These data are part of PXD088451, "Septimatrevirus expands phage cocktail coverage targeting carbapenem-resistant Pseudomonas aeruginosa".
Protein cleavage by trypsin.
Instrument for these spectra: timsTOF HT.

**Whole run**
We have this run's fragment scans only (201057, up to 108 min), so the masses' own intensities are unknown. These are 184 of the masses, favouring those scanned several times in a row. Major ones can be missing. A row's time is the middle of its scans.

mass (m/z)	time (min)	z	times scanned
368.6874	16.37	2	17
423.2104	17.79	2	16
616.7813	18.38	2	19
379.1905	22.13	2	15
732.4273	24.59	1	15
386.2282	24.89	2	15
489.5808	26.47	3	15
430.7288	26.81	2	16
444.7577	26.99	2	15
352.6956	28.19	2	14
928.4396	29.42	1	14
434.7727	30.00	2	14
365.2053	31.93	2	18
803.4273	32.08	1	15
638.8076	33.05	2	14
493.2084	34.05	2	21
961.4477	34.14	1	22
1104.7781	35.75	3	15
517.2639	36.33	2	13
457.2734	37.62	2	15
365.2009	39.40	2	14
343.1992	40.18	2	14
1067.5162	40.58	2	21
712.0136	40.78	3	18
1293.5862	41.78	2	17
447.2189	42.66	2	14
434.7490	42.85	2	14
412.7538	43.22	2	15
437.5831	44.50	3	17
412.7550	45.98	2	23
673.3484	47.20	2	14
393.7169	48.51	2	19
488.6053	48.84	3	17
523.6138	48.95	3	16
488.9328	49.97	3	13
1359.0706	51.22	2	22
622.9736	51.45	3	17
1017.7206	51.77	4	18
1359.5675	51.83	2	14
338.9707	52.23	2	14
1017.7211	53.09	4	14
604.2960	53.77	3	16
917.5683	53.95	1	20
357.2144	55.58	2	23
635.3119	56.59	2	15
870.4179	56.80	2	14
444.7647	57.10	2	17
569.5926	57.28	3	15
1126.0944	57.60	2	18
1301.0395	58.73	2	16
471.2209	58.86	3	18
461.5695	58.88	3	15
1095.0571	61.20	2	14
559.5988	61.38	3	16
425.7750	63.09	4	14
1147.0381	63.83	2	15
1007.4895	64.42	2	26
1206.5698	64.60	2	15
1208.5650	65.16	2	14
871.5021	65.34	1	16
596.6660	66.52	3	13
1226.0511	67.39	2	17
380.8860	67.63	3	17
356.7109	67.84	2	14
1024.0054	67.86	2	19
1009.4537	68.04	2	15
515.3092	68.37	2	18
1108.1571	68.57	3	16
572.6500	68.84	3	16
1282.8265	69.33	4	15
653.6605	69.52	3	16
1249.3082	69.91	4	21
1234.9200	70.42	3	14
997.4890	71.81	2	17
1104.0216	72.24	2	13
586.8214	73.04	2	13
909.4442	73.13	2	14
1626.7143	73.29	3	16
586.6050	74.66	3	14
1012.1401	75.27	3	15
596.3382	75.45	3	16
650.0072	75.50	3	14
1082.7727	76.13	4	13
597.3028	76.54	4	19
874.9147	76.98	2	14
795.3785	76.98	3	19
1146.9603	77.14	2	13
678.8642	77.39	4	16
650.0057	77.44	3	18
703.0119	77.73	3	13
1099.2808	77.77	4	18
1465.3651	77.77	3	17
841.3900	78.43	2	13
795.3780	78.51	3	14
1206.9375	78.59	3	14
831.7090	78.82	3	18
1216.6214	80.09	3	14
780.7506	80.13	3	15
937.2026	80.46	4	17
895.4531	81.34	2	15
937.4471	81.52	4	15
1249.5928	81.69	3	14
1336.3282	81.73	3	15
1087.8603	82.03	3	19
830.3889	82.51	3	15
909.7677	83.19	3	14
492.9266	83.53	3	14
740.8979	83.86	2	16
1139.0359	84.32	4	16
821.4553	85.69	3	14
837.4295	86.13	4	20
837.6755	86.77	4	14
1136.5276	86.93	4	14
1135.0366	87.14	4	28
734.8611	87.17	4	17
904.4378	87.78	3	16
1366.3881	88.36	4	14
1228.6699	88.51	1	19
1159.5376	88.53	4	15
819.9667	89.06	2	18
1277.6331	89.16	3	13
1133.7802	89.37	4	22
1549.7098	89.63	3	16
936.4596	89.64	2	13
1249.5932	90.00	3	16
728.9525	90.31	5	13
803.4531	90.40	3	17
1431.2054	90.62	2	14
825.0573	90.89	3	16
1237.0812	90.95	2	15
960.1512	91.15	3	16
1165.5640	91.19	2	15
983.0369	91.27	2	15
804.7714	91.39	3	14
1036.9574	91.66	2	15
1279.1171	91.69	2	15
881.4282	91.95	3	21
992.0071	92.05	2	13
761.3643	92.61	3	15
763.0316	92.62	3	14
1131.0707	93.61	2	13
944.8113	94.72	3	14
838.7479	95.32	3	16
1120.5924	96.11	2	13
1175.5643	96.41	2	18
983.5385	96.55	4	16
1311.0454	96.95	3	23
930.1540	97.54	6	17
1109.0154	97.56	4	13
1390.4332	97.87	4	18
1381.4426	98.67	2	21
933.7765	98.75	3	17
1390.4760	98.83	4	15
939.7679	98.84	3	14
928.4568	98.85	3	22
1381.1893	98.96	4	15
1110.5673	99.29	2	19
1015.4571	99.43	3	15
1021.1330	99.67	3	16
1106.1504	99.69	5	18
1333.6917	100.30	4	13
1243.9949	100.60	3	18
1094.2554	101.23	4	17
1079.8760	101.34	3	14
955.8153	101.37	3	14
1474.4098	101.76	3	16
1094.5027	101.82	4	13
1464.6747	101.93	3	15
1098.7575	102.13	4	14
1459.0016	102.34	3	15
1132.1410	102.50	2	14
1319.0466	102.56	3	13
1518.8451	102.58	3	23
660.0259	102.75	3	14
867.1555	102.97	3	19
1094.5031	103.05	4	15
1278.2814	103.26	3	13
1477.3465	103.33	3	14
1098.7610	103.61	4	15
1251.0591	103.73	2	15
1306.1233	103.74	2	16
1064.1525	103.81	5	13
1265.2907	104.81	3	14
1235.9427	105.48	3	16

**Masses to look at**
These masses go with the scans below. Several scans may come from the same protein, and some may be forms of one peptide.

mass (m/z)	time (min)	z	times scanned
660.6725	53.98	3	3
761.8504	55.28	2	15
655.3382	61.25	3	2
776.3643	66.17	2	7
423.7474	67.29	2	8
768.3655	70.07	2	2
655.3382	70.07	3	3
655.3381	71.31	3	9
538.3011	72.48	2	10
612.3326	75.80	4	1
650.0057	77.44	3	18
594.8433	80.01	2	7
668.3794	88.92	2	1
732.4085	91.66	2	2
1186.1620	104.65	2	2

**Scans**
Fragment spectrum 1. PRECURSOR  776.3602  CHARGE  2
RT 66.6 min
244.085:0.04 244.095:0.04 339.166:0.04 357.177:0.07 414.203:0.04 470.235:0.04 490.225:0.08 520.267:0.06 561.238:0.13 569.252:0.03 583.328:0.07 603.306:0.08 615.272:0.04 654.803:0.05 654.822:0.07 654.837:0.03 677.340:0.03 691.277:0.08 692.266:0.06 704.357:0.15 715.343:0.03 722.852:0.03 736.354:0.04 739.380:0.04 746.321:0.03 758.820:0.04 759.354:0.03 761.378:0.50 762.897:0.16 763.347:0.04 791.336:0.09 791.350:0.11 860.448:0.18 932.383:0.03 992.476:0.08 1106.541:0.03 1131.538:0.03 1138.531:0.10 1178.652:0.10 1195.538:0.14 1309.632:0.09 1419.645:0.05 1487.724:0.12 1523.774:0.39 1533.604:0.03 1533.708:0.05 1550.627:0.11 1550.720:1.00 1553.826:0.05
ID: (cam)-GELGM(ox)MVGTLEEGR
Match confidence: 0.55
Other candidates: GE(cam)LGM(ox)MVGTLEEGR, probability 0.10
The doubt is over which residue is modified.
Protein: Capsid and scaffold protein (A0A6M4B771, Pseudomonas phage Epa15), if the peptide is right
Annotation (top candidate): b2+ at 244.095, b3-H2O+ at 339.166, b3+ at 357.177, b4+ at 414.203, y4+ at 490.225, b5+ at 561.238, y5+ at 603.306, y12++ at 654.822, b6+ at 692.266, y6+ at 704.357, y7+ at 761.378, a7+ at 763.347, b7+ at 791.336, y8+ at 860.448, y10+ at 1138.531, y11+ at 1195.538, y13-H2O+ at 1419.645

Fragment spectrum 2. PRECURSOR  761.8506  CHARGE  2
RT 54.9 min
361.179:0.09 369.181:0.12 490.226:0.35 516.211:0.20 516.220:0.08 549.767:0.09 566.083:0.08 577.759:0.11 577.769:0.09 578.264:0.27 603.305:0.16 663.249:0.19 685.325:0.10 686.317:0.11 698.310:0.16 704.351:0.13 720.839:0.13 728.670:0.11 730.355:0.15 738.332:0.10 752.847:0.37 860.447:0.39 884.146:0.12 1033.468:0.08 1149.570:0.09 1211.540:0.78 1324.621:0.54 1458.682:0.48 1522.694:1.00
ID: (fo)-GELGMM(ox)VGTLEEGR
Match confidence: 0.35
Other candidates: none in contention
Protein: Capsid and scaffold protein (A0A6M4B771, Pseudomonas phage Epa15), if the peptide is right
Annotation: y3+ at 361.179, y4+ at 490.226, b5+ at 516.211, y5+ at 603.305, b6+ at 663.249, y6+ at 704.351, p-H2O++ at 752.847, y8+ at 860.447, b10+ at 1033.468, p+ at 1522.694

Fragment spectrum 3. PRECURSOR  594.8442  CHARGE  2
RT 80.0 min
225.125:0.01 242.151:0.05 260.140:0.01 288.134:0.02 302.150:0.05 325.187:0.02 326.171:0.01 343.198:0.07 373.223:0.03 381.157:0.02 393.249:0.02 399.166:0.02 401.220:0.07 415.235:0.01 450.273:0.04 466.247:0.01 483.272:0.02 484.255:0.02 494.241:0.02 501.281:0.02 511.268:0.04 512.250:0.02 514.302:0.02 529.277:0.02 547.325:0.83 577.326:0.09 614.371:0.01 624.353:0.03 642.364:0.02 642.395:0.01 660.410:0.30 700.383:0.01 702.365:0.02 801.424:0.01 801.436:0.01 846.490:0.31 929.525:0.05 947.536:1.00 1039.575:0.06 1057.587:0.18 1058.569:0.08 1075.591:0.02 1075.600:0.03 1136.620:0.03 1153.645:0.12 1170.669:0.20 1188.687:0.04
ID: LQTWLPGFVK
Match confidence: 0.99
Other candidates: none in contention
Protein: Capsid and scaffold protein (A0A6M4B771, Pseudomonas phage Epa15)
Annotation: b2-NH3+ at 225.125, b2+ at 242.151, int. TW-CO at 260.140, int. TW at 288.134, int. PGF at 302.150, b3-H2O+ at 325.187, b3-NH3+ at 326.171, b3+ at 343.198, y3+ at 393.249, int. TWL at 401.220, y7-NH3++ at 415.235, y4+ at 450.273, a4+ at 501.281, b4-H2O+ at 511.268, b4-NH3+ at 512.250, b4+ at 529.277, y5+ at 547.325, a5+ at 614.371, b5-H2O+ at 624.353, b5+ at 642.364, y6+ at 660.410, y7+ at 846.490, y8-H2O+ at 929.525, y8+ at 947.536, y9-H2O+ at 1057.587, y9-NH3+ at 1058.569, y9+ at 1075.591, p+ at 1188.687

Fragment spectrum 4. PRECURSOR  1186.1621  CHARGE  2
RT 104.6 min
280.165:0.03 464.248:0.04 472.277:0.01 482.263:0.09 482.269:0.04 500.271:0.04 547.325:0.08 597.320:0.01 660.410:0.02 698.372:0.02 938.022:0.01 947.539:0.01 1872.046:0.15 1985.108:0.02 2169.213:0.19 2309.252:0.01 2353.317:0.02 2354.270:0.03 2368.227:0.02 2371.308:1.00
Compared with scan 3, the neutral mass is about 1182.64 Da heavier. Shared peaks include that scan's y5+, y6+ and y8+.
ID: TTPSIPTPIQFLQTWLPGFVK
Match confidence: 0.90
Other candidates: none in contention
Protein: Capsid and scaffold protein (A0A6M4B771, Pseudomonas phage Epa15)
Annotation: a5+ at 472.277, b5-H2O+ at 482.263, b5+ at 500.271, y5+ at 547.325, b6+ at 597.320, y6+ at 660.410, b7+ at 698.372, y8+ at 947.539, y16+ at 1872.046, y17+ at 1985.108, y19+ at 2169.213, p+ at 2371.308

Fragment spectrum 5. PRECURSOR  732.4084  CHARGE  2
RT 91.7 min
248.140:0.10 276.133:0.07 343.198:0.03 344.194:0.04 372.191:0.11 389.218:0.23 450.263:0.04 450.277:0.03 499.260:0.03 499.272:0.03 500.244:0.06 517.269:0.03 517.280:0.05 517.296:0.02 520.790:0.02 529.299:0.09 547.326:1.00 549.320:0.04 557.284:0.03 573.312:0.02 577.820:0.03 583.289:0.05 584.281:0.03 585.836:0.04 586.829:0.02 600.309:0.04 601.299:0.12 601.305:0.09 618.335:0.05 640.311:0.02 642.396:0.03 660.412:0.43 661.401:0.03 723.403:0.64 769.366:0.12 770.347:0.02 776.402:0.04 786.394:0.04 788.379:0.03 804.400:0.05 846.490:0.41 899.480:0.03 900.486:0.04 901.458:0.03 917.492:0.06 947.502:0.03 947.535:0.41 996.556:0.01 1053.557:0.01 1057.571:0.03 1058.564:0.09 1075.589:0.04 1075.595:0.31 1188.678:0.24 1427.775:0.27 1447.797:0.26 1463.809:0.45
Compared with scan 3, the neutral mass is about 275.13 Da heavier. Shared peaks include scan 3's y4+, y5+, y6+, y7+, y8+ and y9+. Moved by the same mass: scan 3's b2+ to 517.280 (b4+ here), b3+ to 618.335 (b5+ here), b4+ to 804.400 (b6+ here), b5+ to 917.492 (b7+ here).
ID: QFLQTWLPGFVK
Match confidence: 0.99
Other candidates: none in contention
Protein: Capsid and scaffold protein (A0A6M4B771, Pseudomonas phage Epa15)
Annotation: a2+ at 248.140, b2+ at 276.133, int. LQT at 343.198, b3-NH3+ at 372.191, b3+ at 389.218, y4+ at 450.277, b4-H2O+ at 499.272, b4-NH3+ at 500.244, b4+ at 517.280, y9-H2O++ at 529.299, y5+ at 547.326, y10-H2O++ at 585.836, b5-H2O+ at 600.309, b5-NH3+ at 601.299, b5+ at 618.335, y6+ at 660.412, p-H2O++ at 723.403, b6-H2O+ at 786.394, b6+ at 804.400, y7+ at 846.490, b7-H2O+ at 899.480, b7+ at 917.492, y8+ at 947.535, b9-H2O+ at 1053.557, y9-H2O+ at 1057.571, y9-NH3+ at 1058.564, y9+ at 1075.595, y10+ at 1188.678, p+ at 1463.809

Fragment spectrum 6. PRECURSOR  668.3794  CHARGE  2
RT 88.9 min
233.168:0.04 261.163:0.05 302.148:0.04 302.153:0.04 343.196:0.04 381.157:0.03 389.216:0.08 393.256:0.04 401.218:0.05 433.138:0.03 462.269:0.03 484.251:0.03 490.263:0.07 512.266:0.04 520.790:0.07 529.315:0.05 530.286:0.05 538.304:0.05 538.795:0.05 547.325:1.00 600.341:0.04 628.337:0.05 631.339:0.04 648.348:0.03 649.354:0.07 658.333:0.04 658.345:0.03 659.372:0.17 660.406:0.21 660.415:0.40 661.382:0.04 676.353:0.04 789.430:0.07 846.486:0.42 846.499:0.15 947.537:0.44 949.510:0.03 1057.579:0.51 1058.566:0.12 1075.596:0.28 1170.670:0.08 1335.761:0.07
Against scan 5, the neutral mass is about 128.06 Da lighter. Shared peaks include that scan's y5+, y6+, y7+, y8+ and y9+. Shifted by that mass: scan 5's b3+ to 261.163 (b2+ here), b4+ to 389.216 (b3+ here), b6+ to 676.353 (b5+ here), b7+ to 789.430 (b6+ here).
ID: FLQTWLPGFVK
Match confidence: 0.99
Other candidates: none in contention
Protein: Capsid and scaffold protein (A0A6M4B771, Pseudomonas phage Epa15)
Annotation: a2+ at 233.168, b2+ at 261.163, int. PGF at 302.153, int. LQT at 343.196, b3+ at 389.216, y3+ at 393.256, int. TWL at 401.218, a4+ at 462.269, b4+ at 490.263, y9++ at 538.304, y5+ at 547.325, a5+ at 648.348, b5-H2O+ at 658.333, p-H2O++ at 659.372, y6+ at 660.406, b5+ at 676.353, b6+ at 789.430, y7+ at 846.486, y8+ at 947.537, y9-H2O+ at 1057.579, y9-NH3+ at 1058.566, y9+ at 1075.596, y10-H2O+ at 1170.670

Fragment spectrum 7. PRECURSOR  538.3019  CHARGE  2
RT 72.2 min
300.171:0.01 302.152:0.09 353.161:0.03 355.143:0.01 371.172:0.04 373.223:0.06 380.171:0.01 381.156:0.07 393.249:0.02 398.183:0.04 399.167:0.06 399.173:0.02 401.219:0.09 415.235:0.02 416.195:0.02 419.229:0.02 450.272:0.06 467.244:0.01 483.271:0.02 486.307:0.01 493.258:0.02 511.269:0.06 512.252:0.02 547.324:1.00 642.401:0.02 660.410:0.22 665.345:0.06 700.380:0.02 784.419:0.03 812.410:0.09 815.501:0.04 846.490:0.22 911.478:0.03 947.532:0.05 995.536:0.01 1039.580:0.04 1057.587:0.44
Against scan 3, this peptide measures about 113.08 Da lighter. The peaks in common include that scan's y3+, y4+, y5+, y6+, y7+ and y8+. Shifted by that mass: scan 3's b4+ to 416.195 (b3+ here).
ID: QTWLPGFVK
Match confidence: 0.99
Other candidates: none in contention
Protein: Capsid and scaffold protein (A0A6M4B771, Pseudomonas phage Epa15)
Annotation: int. WL at 300.171, int. PGF at 302.152, y3+ at 393.249, b3-H2O+ at 398.183, b3-NH3+ at 399.167, int. TWL at 401.219, y7-NH3++ at 415.235, b3+ at 416.195, y4+ at 450.272, b4-H2O+ at 511.269, b4-NH3+ at 512.252, y5+ at 547.324, y6+ at 660.410, b6-H2O+ at 665.345, b7-H2O+ at 812.410, y7+ at 846.490, b8-H2O+ at 911.478, y8+ at 947.532

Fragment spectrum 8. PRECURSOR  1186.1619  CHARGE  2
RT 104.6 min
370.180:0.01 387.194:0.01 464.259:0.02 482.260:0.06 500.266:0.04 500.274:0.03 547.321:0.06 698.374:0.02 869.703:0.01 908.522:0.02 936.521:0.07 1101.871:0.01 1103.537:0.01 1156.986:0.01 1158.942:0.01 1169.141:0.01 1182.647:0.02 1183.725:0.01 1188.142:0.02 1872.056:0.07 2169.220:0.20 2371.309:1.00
The same precursor as scan 4 and at about the same time. Shared peaks include that scan's b5+, b7+, y5+, y16+ and y19+.
ID: TTPSIPTPIQFLQTWLPGFVK
Match confidence: 0.90
Other candidates: none in contention
Protein: Capsid and scaffold protein (A0A6M4B771, Pseudomonas phage Epa15)
Annotation: b4+ at 387.194, b5-H2O+ at 482.260, b5+ at 500.274, y5+ at 547.321, b7+ at 698.374, b9+ at 908.522, y16++ at 936.521, y16+ at 1872.056, y19+ at 2169.220, p+ at 2371.309

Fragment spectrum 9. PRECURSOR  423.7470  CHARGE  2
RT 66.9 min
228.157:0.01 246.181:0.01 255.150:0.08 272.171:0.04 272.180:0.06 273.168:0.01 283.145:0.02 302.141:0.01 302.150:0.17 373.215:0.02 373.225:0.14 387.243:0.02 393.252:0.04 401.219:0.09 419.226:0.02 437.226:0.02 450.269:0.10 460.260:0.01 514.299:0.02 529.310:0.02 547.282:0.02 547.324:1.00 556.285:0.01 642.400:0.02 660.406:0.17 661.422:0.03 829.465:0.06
Against scan 7, this peptide measures about 229.11 Da lighter. Shared peaks include scan 7's y3+, y4+, y5+ and y6+.
ID: WLPGFVK
Match confidence: 0.99
Other candidates: none in contention
Protein: Capsid and scaffold protein (A0A6M4B771, Pseudomonas phage Epa15)
Annotation: y2+ at 246.181, int. PGF at 302.150, y3+ at 393.252, int. PGFV at 401.219, y4+ at 450.269, y5+ at 547.324, y6+ at 660.406

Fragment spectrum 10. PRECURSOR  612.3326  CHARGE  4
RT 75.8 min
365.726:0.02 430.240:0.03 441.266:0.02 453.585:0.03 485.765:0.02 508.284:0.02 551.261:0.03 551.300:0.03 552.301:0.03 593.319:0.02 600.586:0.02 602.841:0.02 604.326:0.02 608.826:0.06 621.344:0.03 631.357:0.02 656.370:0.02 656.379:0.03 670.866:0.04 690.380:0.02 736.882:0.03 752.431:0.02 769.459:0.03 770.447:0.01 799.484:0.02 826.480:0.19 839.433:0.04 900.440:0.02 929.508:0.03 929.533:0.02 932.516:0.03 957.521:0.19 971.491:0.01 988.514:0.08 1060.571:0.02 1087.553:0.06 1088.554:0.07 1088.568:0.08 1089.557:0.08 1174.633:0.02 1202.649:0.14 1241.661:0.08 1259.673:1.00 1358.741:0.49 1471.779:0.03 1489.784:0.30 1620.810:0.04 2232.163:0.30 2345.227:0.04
ID: TIVRGELGMMVGTLEEGRASAIR
Match confidence: 0.99
Other candidates: none in contention
Protein: Capsid and scaffold protein (A0A6M4B771, Pseudomonas phage Epa15)
Annotation: y7++ at 365.726, y8++ at 430.240, y13+++ at 453.585, y9-H2O++ at 485.765, y10++ at 551.300, y11-NH3++ at 593.319, y12-H2O++ at 621.344, b6+ at 656.370, y6-NH3+ at 656.379, y13-H2O++ at 670.866, y14-NH3++ at 736.882, b7-NH3+ at 752.431, b7+ at 769.459, b8+ at 826.480, y16++ at 839.433, b9+ at 957.521, y9-NH3+ at 971.491, y9+ at 988.514, a10+ at 1060.571, b10+ at 1088.554, b10+ iso1 at 1089.557, y11+ at 1202.649, y12-H2O+ at 1241.661, y12+ at 1259.673, y13+ at 1358.741, y14-H2O+ at 1471.779, y14+ at 1489.784, y15+ at 1620.810, y21+ at 2232.163, y22+ at 2345.227

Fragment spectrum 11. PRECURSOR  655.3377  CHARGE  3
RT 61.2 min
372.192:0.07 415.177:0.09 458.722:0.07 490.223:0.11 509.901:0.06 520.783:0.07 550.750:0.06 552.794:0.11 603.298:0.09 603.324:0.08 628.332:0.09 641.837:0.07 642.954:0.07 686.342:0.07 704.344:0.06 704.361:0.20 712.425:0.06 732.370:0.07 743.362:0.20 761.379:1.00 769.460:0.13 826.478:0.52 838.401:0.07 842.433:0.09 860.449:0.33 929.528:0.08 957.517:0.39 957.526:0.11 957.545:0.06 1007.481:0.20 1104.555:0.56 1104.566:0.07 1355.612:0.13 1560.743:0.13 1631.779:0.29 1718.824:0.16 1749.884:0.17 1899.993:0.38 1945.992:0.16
Against scan 10, this peptide measures about 482.31 Da lighter. The peaks in common include scan 10's b7+, b8+ and b9+. Shifted by that mass: scan 10's y14+ to 1007.481 (y9+ here), y21+ to 1749.884 (y16+ here).
ID: TIVRGELGMM(ox)VGTLEEGR
Match confidence: 0.99
Other candidates: none in contention
Protein: Capsid and scaffold protein (A0A6M4B771, Pseudomonas phage Epa15)
Annotation: y7-H2O++ at 372.192, y4+ at 490.223, y6-H2O+ at 686.342, y6+ at 704.361, y7-H2O+ at 743.362, y7+ at 761.379, b7+ at 769.460, b8+ at 826.478, y8-H2O+ at 842.433, y8+ at 860.449, a9+ at 929.528, b9+ at 957.517, y9+ at 1007.481, b10+ at 1104.555, y16+ at 1749.884

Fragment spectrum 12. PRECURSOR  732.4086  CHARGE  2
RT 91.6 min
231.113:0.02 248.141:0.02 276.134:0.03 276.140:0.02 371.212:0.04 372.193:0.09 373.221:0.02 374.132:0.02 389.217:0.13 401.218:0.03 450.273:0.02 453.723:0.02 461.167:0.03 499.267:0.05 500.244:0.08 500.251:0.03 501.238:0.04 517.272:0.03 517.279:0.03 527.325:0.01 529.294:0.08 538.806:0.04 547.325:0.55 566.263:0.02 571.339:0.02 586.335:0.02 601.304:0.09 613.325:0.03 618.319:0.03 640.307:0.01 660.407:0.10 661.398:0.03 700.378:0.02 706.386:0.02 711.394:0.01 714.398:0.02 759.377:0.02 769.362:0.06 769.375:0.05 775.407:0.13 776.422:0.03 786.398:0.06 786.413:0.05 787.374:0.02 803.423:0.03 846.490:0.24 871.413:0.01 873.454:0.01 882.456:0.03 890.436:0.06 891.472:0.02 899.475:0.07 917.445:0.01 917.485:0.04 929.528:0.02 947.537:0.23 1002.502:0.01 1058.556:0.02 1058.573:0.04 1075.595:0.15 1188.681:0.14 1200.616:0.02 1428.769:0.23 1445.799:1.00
Same precursor as scan 5 and at about the same time. Recurring here: that scan's b7+, y4+, y5+, y6+, y7+, y8+, y9+ and y10+.
ID: QFLQTWLPGFVK
Match confidence: 0.99
Other candidates: none in contention
Protein: Capsid and scaffold protein (A0A6M4B771, Pseudomonas phage Epa15)
Annotation: a2+ at 248.141, b2+ at 276.134, b3-H2O+ at 371.212, b3-NH3+ at 372.193, b3+ at 389.217, int. TWL at 401.218, y4+ at 450.273, b4-H2O+ at 499.267, b4-NH3+ at 500.251, b4+ at 517.279, y9-H2O++ at 529.294, y5+ at 547.325, y10-NH3++ at 586.335, b5-NH3+ at 601.304, b5+ at 618.319, y6+ at 660.407, b6-H2O+ at 786.398, b6-NH3+ at 787.374, y7+ at 846.490, b7-H2O+ at 899.475, b7+ at 917.485, y8-H2O+ at 929.528, y8+ at 947.537, y9-NH3+ at 1058.573, y9+ at 1075.595, y10+ at 1188.681, b10-H2O+ at 1200.616

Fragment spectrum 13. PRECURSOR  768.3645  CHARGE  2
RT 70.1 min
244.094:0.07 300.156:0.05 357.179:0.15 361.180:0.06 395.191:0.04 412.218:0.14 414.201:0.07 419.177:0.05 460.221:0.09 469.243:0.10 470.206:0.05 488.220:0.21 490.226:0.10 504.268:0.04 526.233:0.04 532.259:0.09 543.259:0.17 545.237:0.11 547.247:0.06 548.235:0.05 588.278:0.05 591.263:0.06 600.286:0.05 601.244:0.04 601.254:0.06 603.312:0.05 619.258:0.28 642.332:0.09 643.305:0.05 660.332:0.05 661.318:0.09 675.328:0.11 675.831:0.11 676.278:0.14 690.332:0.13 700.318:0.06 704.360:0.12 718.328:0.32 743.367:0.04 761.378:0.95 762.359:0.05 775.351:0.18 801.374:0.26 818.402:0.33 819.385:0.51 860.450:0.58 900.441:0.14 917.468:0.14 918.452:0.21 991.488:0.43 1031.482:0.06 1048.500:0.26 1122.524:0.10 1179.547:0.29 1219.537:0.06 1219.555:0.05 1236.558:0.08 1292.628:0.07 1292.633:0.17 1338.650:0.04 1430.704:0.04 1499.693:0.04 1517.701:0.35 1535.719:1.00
ID: GELGMMVGTLE(cam)EGR
Match confidence: 0.45
Other candidates: (cam)-GELGMMVGTLEEGR, probability 0.20
The doubt is over which residue is modified.
Protein: Capsid and scaffold protein (A0A6M4B771, Pseudomonas phage Epa15), if the peptide is right
Annotation (top candidate): b3+ at 300.156, b4+ at 357.179, y3+ at 361.180, int. GMMV at 419.177, a5+ at 460.221, b5-H2O+ at 470.206, b5+ at 488.220, y4+ at 547.247, a6+ at 591.263, b6-H2O+ at 601.244, b6+ at 619.258, y5-NH3+ at 643.305, y5+ at 660.332, y12++ at 675.328, y12++ iso1 at 675.831, a7+ at 690.332, b7-H2O+ at 700.318, b7+ at 718.328, y6-H2O+ at 743.367, y6+ at 761.378, b8+ at 775.351, y7-NH3+ at 801.374, y7+ at 818.402, y8-NH3+ at 900.441, y8+ at 917.468, y9-NH3+ at 1031.482, y9+ at 1048.500, y10+ at 1179.547, y11-NH3+ at 1219.537, y11+ at 1236.558, p+ at 1535.719

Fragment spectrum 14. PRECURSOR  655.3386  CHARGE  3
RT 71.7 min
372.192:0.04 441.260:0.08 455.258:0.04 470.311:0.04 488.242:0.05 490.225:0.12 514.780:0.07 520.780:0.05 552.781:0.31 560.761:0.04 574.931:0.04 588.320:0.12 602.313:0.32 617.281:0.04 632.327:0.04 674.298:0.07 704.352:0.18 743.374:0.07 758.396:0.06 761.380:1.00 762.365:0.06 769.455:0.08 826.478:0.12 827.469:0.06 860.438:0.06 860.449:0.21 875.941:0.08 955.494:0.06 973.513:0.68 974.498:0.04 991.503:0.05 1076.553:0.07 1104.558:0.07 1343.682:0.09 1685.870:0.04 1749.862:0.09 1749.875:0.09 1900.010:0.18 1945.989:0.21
The same precursor as scan 11, but 11 min later. A modification may sit on another residue here, which would move the fragments between the two sites. The peaks in common include that scan's b7+, b8+, b10+, y4+, y6+, y7+, y8+ and y16+.
ID: TIVRGELGM(ox)MVGTLEEGR
Match confidence: 0.98
Other candidates: none in contention
Protein: Capsid and scaffold protein (A0A6M4B771, Pseudomonas phage Epa15)
Annotation: y7-H2O++ at 372.192, b4+ at 470.311, y4+ at 490.225, b10++ at 552.781, y10-H2O++ at 560.761, b11++ at 602.313, y6+ at 704.352, y7-H2O+ at 743.374, y7+ at 761.380, b7+ at 769.455, b8+ at 826.478, y8+ at 860.449, b9-H2O+ at 955.494, b9+ at 973.513, a10+ at 1076.553, b10+ at 1104.558, b13-H2O+ at 1343.682, y16-CH4SO+ at 1685.870, y16+ at 1749.862

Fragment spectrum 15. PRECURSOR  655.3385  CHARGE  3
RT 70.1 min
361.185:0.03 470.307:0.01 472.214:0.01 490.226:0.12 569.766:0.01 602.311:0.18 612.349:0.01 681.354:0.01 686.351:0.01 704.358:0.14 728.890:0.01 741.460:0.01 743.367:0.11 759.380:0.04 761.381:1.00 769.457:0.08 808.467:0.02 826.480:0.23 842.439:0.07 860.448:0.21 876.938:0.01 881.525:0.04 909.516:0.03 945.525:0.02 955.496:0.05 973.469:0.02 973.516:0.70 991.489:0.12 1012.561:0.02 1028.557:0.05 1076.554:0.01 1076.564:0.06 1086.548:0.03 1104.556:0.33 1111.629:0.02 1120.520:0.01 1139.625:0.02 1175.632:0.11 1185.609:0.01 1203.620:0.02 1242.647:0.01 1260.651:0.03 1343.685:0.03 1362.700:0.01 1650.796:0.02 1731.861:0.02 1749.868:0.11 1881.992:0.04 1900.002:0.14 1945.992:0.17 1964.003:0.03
Same precursor as scan 14, but 2 min earlier. Recurring here: scan 14's b9+, b10+, b11++, y4+, y6+, y7+, y8+ and y16+.
ID: TIVRGELGM(ox)MVGTLEEGR
Match confidence: 0.99
Other candidates: none in contention
Protein: Capsid and scaffold protein (A0A6M4B771, Pseudomonas phage Epa15)
Annotation: y3+ at 361.185, b4+ at 470.307, y4-H2O+ at 472.214, y4+ at 490.226, y10++ at 569.766, b11++ at 602.311, b13++ at 681.354, y6-H2O+ at 686.351, y6+ at 704.358, b14-H2O++ at 728.890, a7+ at 741.460, y7-H2O+ at 743.367, y7+ at 761.381, b7+ at 769.457, b8-H2O+ at 808.467, b8+ at 826.480, y8-H2O+ at 842.439, y8+ at 860.448, b9-CH4SO+ at 909.516, a9+ at 945.525, b9-H2O+ at 955.496, b9+ at 973.516, y9+ at 991.489, a10+ at 1076.564, b10-H2O+ at 1086.548, b10+ at 1104.556, y10-H2O+ at 1120.520, b11-CH4SO+ at 1139.625, a11+ at 1175.632, b11-H2O+ at 1185.609, b11+ at 1203.620, b12+ at 1260.651, b13-H2O+ at 1343.685, y15+ at 1650.796, y16-H2O+ at 1731.861, y16+ at 1749.868, p+ at 1964.003

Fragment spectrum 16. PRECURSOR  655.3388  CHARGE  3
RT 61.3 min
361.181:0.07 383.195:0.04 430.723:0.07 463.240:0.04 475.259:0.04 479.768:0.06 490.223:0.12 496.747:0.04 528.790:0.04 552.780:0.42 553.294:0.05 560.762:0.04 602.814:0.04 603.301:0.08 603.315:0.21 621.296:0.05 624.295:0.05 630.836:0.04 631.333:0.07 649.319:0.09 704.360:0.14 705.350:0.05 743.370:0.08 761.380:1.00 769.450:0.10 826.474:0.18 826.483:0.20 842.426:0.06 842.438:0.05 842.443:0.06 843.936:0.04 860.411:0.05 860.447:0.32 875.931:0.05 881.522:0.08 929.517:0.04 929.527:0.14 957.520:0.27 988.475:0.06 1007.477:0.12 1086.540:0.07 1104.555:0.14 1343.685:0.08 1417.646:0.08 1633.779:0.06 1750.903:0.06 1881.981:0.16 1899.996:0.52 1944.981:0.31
The same precursor as scan 14, but 10 min earlier. A modification may sit on another residue here, which would move the fragments between the two sites. The peaks in common include scan 14's b7+, b8+, b10+, b10++, y4+, y6+, y7+ and y8+.
ID: TIVRGELGMM(ox)VGTLEEGR
Match confidence: 0.99
Other candidates: none in contention
Protein: Capsid and scaffold protein (A0A6M4B771, Pseudomonas phage Epa15)
Annotation: y3+ at 361.181, y8++ at 430.723, y4+ at 490.223, b10++ at 552.780, y10-H2O++ at 560.762, y5+ at 603.315, b12++ at 630.836, y6+ at 704.360, y7-H2O+ at 743.370, y7+ at 761.380, b7+ at 769.450, b8+ at 826.474, y8-H2O+ at 842.438, y8+ at 860.447, a9+ at 929.527, b9+ at 957.520, y9+ at 1007.477, b10-H2O+ at 1086.540, b10+ at 1104.555, b13-H2O+ at 1343.685, y15-NH3+ at 1633.779

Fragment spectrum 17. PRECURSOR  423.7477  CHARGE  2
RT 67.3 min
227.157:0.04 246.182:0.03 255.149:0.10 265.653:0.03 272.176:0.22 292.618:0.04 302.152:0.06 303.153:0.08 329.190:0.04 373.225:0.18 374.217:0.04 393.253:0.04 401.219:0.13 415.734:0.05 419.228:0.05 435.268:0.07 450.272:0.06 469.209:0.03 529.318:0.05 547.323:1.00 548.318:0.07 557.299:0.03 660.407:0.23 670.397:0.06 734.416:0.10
The same precursor as scan 9 and at about the same time. The peaks in common include that scan's y2+, y3+, y4+, y5+ and y6+.
ID: WLPGFVK
Match confidence: 0.99
Other candidates: none in contention
Protein: Capsid and scaffold protein (A0A6M4B771, Pseudomonas phage Epa15)
Annotation: y2+ at 246.182, y5-NH3++ at 265.653, a2+ at 272.176, int. PGF at 302.152, y3+ at 393.253, int. PGFV at 401.219, y4+ at 450.272, y5+ at 547.323, y6+ at 660.407

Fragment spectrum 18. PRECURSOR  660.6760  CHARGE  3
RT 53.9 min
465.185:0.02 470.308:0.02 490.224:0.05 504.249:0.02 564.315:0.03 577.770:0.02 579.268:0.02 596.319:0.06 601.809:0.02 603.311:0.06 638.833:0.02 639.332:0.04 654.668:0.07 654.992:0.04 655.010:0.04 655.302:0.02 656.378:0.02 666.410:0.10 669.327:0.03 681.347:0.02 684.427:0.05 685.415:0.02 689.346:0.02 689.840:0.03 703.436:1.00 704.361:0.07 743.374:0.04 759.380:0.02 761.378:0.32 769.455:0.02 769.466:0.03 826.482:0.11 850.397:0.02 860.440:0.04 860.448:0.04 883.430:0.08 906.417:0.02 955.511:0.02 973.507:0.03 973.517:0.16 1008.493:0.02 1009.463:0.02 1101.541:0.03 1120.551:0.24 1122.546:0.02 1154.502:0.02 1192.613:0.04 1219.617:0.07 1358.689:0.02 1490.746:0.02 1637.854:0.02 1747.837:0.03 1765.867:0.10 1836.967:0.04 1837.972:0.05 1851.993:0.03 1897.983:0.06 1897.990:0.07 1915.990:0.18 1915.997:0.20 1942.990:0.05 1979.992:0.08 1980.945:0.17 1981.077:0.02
Compared with scan 16, this peptide measures about 16.01 Da heavier. Recurring here: that scan's b7+, b8+, y4+, y5+, y6+, y7+ and y8+. Moved by the same mass, divided by the ion's charge: that scan's b9+ to 973.517, b10+ to 1120.551, b12++ to 638.833.
ID: TIVRGELGM(ox)M(ox)VGTLEEGR
Match confidence: 0.90
Other candidates: none in contention
Protein: Capsid and scaffold protein (A0A6M4B771, Pseudomonas phage Epa15)
Annotation: int. LGM(ox)M(ox) at 465.185, b4+ at 470.308, y4+ at 490.224, y9++ at 504.249, y10++ at 577.770, b11-NH3++ at 601.809, y5+ at 603.311, b12++ at 638.833, p-CH4SO+++ at 639.332, p-H2O+++ at 654.668, p-NH3+++ at 654.992, b6+ at 656.378, b13++ at 689.346, y6+ at 704.361, y7-H2O+ at 743.374, y7+ at 761.378, b7+ at 769.455, b8+ at 826.482, y8+ at 860.448, y16++ at 883.430, b9-H2O+ at 955.511, b9+ at 973.517, b10+ at 1120.551, y10+ at 1154.502, b11+ at 1219.617, b14+ at 1490.746, y16-H2O+ at 1747.837, y16+ at 1765.867, p+ at 1979.992

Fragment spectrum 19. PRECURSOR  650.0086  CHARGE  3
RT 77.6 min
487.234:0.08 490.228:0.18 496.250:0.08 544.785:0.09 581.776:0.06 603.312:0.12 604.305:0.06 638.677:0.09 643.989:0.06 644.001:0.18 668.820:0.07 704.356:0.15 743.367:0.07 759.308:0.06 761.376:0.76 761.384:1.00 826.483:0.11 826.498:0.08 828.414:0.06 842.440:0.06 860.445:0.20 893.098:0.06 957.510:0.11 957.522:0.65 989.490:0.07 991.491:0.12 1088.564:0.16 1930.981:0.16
Compared with scan 11, this peptide measures about 15.99 Da lighter. Shared peaks include that scan's b8+, b9+, y4+, y6+, y7+ and y8+. Moved by the same mass: scan 11's b10+ to 1088.564, y9+ to 991.491.
ID: TIVRGELGMMVGTLEEGR
Match confidence: 0.90
Other candidates: none in contention
Protein: Capsid and scaffold protein (A0A6M4B771, Pseudomonas phage Epa15)
Annotation: y4+ at 490.228, y9++ at 496.250, b10++ at 544.785, y5+ at 603.312, p-H2O+++ at 644.001, y6+ at 704.356, y7-H2O+ at 743.367, y7+ at 761.376, b8+ at 826.483, y8-H2O+ at 842.440, y8+ at 860.445, b9+ at 957.522, y9+ at 991.491, b10+ at 1088.564

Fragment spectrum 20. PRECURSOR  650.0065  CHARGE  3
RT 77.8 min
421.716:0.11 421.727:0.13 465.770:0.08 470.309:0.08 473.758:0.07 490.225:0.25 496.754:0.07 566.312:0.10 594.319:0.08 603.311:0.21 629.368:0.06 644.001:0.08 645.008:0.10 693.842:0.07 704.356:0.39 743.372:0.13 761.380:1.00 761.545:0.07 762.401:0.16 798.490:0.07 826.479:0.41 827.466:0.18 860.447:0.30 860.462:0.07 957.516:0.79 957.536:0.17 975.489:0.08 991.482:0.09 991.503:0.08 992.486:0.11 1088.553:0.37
Same precursor as scan 19 and at about the same time. The peaks in common include scan 19's b9+, b10+, y4+, y5+, y6+, y7+, y8+ and y9+.
ID: TIVRGELGMMVGTLEEGR
Match confidence: 0.90
Other candidates: none in contention
Protein: Capsid and scaffold protein (A0A6M4B771, Pseudomonas phage Epa15)
Annotation: y8-H2O++ at 421.727, b4+ at 470.309, y4+ at 490.225, b11++ at 594.319, y5+ at 603.311, p-H2O+++ at 644.001, y6+ at 704.356, y7-H2O+ at 743.372, y7+ at 761.380, b8+ at 826.479, y8+ at 860.447, b9+ at 957.516, y9+ at 991.482, y9+ iso1 at 992.486, b10+ at 1088.553

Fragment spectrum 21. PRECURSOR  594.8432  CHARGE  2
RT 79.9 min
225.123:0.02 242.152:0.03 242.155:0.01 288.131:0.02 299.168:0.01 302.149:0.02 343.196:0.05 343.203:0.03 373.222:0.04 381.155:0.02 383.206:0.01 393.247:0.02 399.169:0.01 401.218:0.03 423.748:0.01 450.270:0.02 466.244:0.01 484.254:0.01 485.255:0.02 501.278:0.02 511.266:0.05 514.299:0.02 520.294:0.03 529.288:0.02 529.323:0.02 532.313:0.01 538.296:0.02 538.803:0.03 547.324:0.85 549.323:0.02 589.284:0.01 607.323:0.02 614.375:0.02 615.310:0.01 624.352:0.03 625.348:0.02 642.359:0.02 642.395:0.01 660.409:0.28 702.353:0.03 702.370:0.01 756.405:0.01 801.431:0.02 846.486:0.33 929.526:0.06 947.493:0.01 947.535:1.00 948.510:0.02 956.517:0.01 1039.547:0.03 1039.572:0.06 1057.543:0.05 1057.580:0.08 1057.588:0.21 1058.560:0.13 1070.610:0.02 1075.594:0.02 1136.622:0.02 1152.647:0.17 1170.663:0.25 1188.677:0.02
The same precursor as scan 3 and at about the same time. Recurring here: scan 3's b5+, y3+, y4+, y5+, y6+, y7+, y8+ and y9+.
ID: LQTWLPGFVK
Match confidence: 0.99
Other candidates: none in contention
Protein: Capsid and scaffold protein (A0A6M4B771, Pseudomonas phage Epa15)
Annotation: b2-NH3+ at 225.123, b2+ at 242.152, int. PGF at 302.149, b3+ at 343.196, int. TWL-H2O at 383.206, y3+ at 393.247, int. TWL at 401.218, y7++ at 423.748, y4+ at 450.270, b4-H2O+ at 511.266, y9++ at 538.296, y5+ at 547.324, b5-H2O+ at 624.352, b5+ at 642.359, y6+ at 660.409, y7+ at 846.486, y8-H2O+ at 929.526, y8+ at 947.535, y9-H2O+ at 1057.580, y9-NH3+ at 1058.560, y9+ at 1075.594, p+ at 1188.677

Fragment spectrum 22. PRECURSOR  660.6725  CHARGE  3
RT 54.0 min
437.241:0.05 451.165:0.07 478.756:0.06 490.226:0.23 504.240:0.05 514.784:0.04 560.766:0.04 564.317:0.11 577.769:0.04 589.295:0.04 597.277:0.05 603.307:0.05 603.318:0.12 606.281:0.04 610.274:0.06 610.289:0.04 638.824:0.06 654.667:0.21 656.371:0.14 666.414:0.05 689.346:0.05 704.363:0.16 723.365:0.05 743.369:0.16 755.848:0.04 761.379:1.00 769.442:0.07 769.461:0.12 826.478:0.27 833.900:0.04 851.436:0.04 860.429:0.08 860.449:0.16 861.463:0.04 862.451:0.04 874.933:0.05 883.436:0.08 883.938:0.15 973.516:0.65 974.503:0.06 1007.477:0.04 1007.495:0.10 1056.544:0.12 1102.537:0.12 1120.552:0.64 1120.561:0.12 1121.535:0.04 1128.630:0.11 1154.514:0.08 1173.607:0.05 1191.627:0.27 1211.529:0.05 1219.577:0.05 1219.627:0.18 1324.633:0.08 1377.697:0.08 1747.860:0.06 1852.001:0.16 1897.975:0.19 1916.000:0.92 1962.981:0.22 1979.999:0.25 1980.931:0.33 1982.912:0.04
The same precursor as scan 18 and at about the same time. Recurring here: scan 18's y5+, y6+, y7+, y8+, y9++, y10+, y10++ and y16++.
ID: TIVRGELGM(ox)M(ox)VGTLEEGR
Match confidence: 0.99
Other candidates: none in contention
Protein: Capsid and scaffold protein (A0A6M4B771, Pseudomonas phage Epa15)
Annotation: b9-NH3++ at 478.756, y4+ at 490.226, y9++ at 504.240, y10++ at 577.769, y16+++ at 589.295, y11-H2O++ at 597.277, y5+ at 603.307, y11++ at 606.281, b12++ at 638.824, p-H2O+++ at 654.667, b6+ at 656.371, b13++ at 689.346, y6+ at 704.363, y7-H2O+ at 743.369, y14++ at 755.848, y7+ at 761.379, b7+ at 769.461, b8+ at 826.478, y15++ at 833.900, y16-CH4SO++ at 851.436, y8+ at 860.449, b16++ at 874.933, y16++ at 883.436, y16++ iso1 at 883.938, b9+ at 973.516, y9+ at 1007.477, b10-H2O+ at 1102.537, b10+ at 1120.552, y10+ at 1154.514, a11+ at 1191.627, y11+ at 1211.529, b11+ at 1219.627, y12+ at 1324.633, b13+ at 1377.697, y16-H2O+ at 1747.860, p+ at 1979.999

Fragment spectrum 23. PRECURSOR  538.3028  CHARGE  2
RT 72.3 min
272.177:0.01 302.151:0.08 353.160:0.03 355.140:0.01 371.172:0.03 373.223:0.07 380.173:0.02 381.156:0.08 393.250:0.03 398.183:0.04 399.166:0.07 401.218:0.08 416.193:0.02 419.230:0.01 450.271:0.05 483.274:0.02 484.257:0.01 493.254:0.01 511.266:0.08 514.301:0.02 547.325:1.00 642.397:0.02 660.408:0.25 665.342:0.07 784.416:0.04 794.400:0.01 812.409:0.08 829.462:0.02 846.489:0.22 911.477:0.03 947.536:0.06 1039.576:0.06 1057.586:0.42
The same precursor as scan 7 and at about the same time. The peaks in common include scan 7's b3+, y3+, y4+, y5+, y6+, y7+ and y8+.
ID: QTWLPGFVK
Match confidence: 0.99
Other candidates: none in contention
Protein: Capsid and scaffold protein (A0A6M4B771, Pseudomonas phage Epa15)
Annotation: int. PGF at 302.151, y3+ at 393.250, b3-H2O+ at 398.183, b3-NH3+ at 399.166, int. TWL at 401.218, b3+ at 416.193, y4+ at 450.271, b4-H2O+ at 511.266, y5+ at 547.325, y6+ at 660.408, b6-H2O+ at 665.342, b7-H2O+ at 812.409, y7-NH3+ at 829.462, y7+ at 846.489, b8-H2O+ at 911.477, y8+ at 947.536

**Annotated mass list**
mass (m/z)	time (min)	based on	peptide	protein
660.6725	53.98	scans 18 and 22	TIVRGELGM(ox)M(ox)VGTLEEGR	Capsid and scaffold protein (A0A6M4B771)
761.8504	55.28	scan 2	(fo)-GELGMM(ox)VGTLEEGR (only a guess)	Capsid and scaffold protein (A0A6M4B771), if the peptide is right
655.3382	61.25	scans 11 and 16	TIVRGELGMM(ox)VGTLEEGR	Capsid and scaffold protein (A0A6M4B771)
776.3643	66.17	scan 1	(cam)-GELGM(ox)MVGTLEEGR (uncertain)	Capsid and scaffold protein (A0A6M4B771), if the peptide is right
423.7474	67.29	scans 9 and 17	WLPGFVK	Capsid and scaffold protein (A0A6M4B771)
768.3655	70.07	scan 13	GELGMMVGTLE(cam)EGR (only a guess)	Capsid and scaffold protein (A0A6M4B771), if the peptide is right
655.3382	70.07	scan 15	TIVRGELGM(ox)MVGTLEEGR	Capsid and scaffold protein (A0A6M4B771)
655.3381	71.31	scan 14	TIVRGELGM(ox)MVGTLEEGR	Capsid and scaffold protein (A0A6M4B771)
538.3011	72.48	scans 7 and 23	QTWLPGFVK	Capsid and scaffold protein (A0A6M4B771)
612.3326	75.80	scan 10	TIVRGELGMMVGTLEEGRASAIR	Capsid and scaffold protein (A0A6M4B771)
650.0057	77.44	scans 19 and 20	TIVRGELGMMVGTLEEGR	Capsid and scaffold protein (A0A6M4B771)
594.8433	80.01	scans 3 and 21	LQTWLPGFVK	Capsid and scaffold protein (A0A6M4B771)
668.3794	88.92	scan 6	FLQTWLPGFVK	Capsid and scaffold protein (A0A6M4B771)
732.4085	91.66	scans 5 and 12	QFLQTWLPGFVK	Capsid and scaffold protein (A0A6M4B771)
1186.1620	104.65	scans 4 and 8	TTPSIPTPIQFLQTWLPGFVK	Capsid and scaffold protein (A0A6M4B771)

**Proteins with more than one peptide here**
- Scans 3, 4, 5, 6, 7, 8, 9, 10, 11, 12, 14, 15, 16, 17, 18, 19, 20, 21, 22 and 23: 8 peptides of Capsid and scaffold protein (A0A6M4B771, Pseudomonas phage Epa15). These scans cover residues 72-92 and 150-172 of its 382 residues. Scans 1, 2 and 13 may belong here too.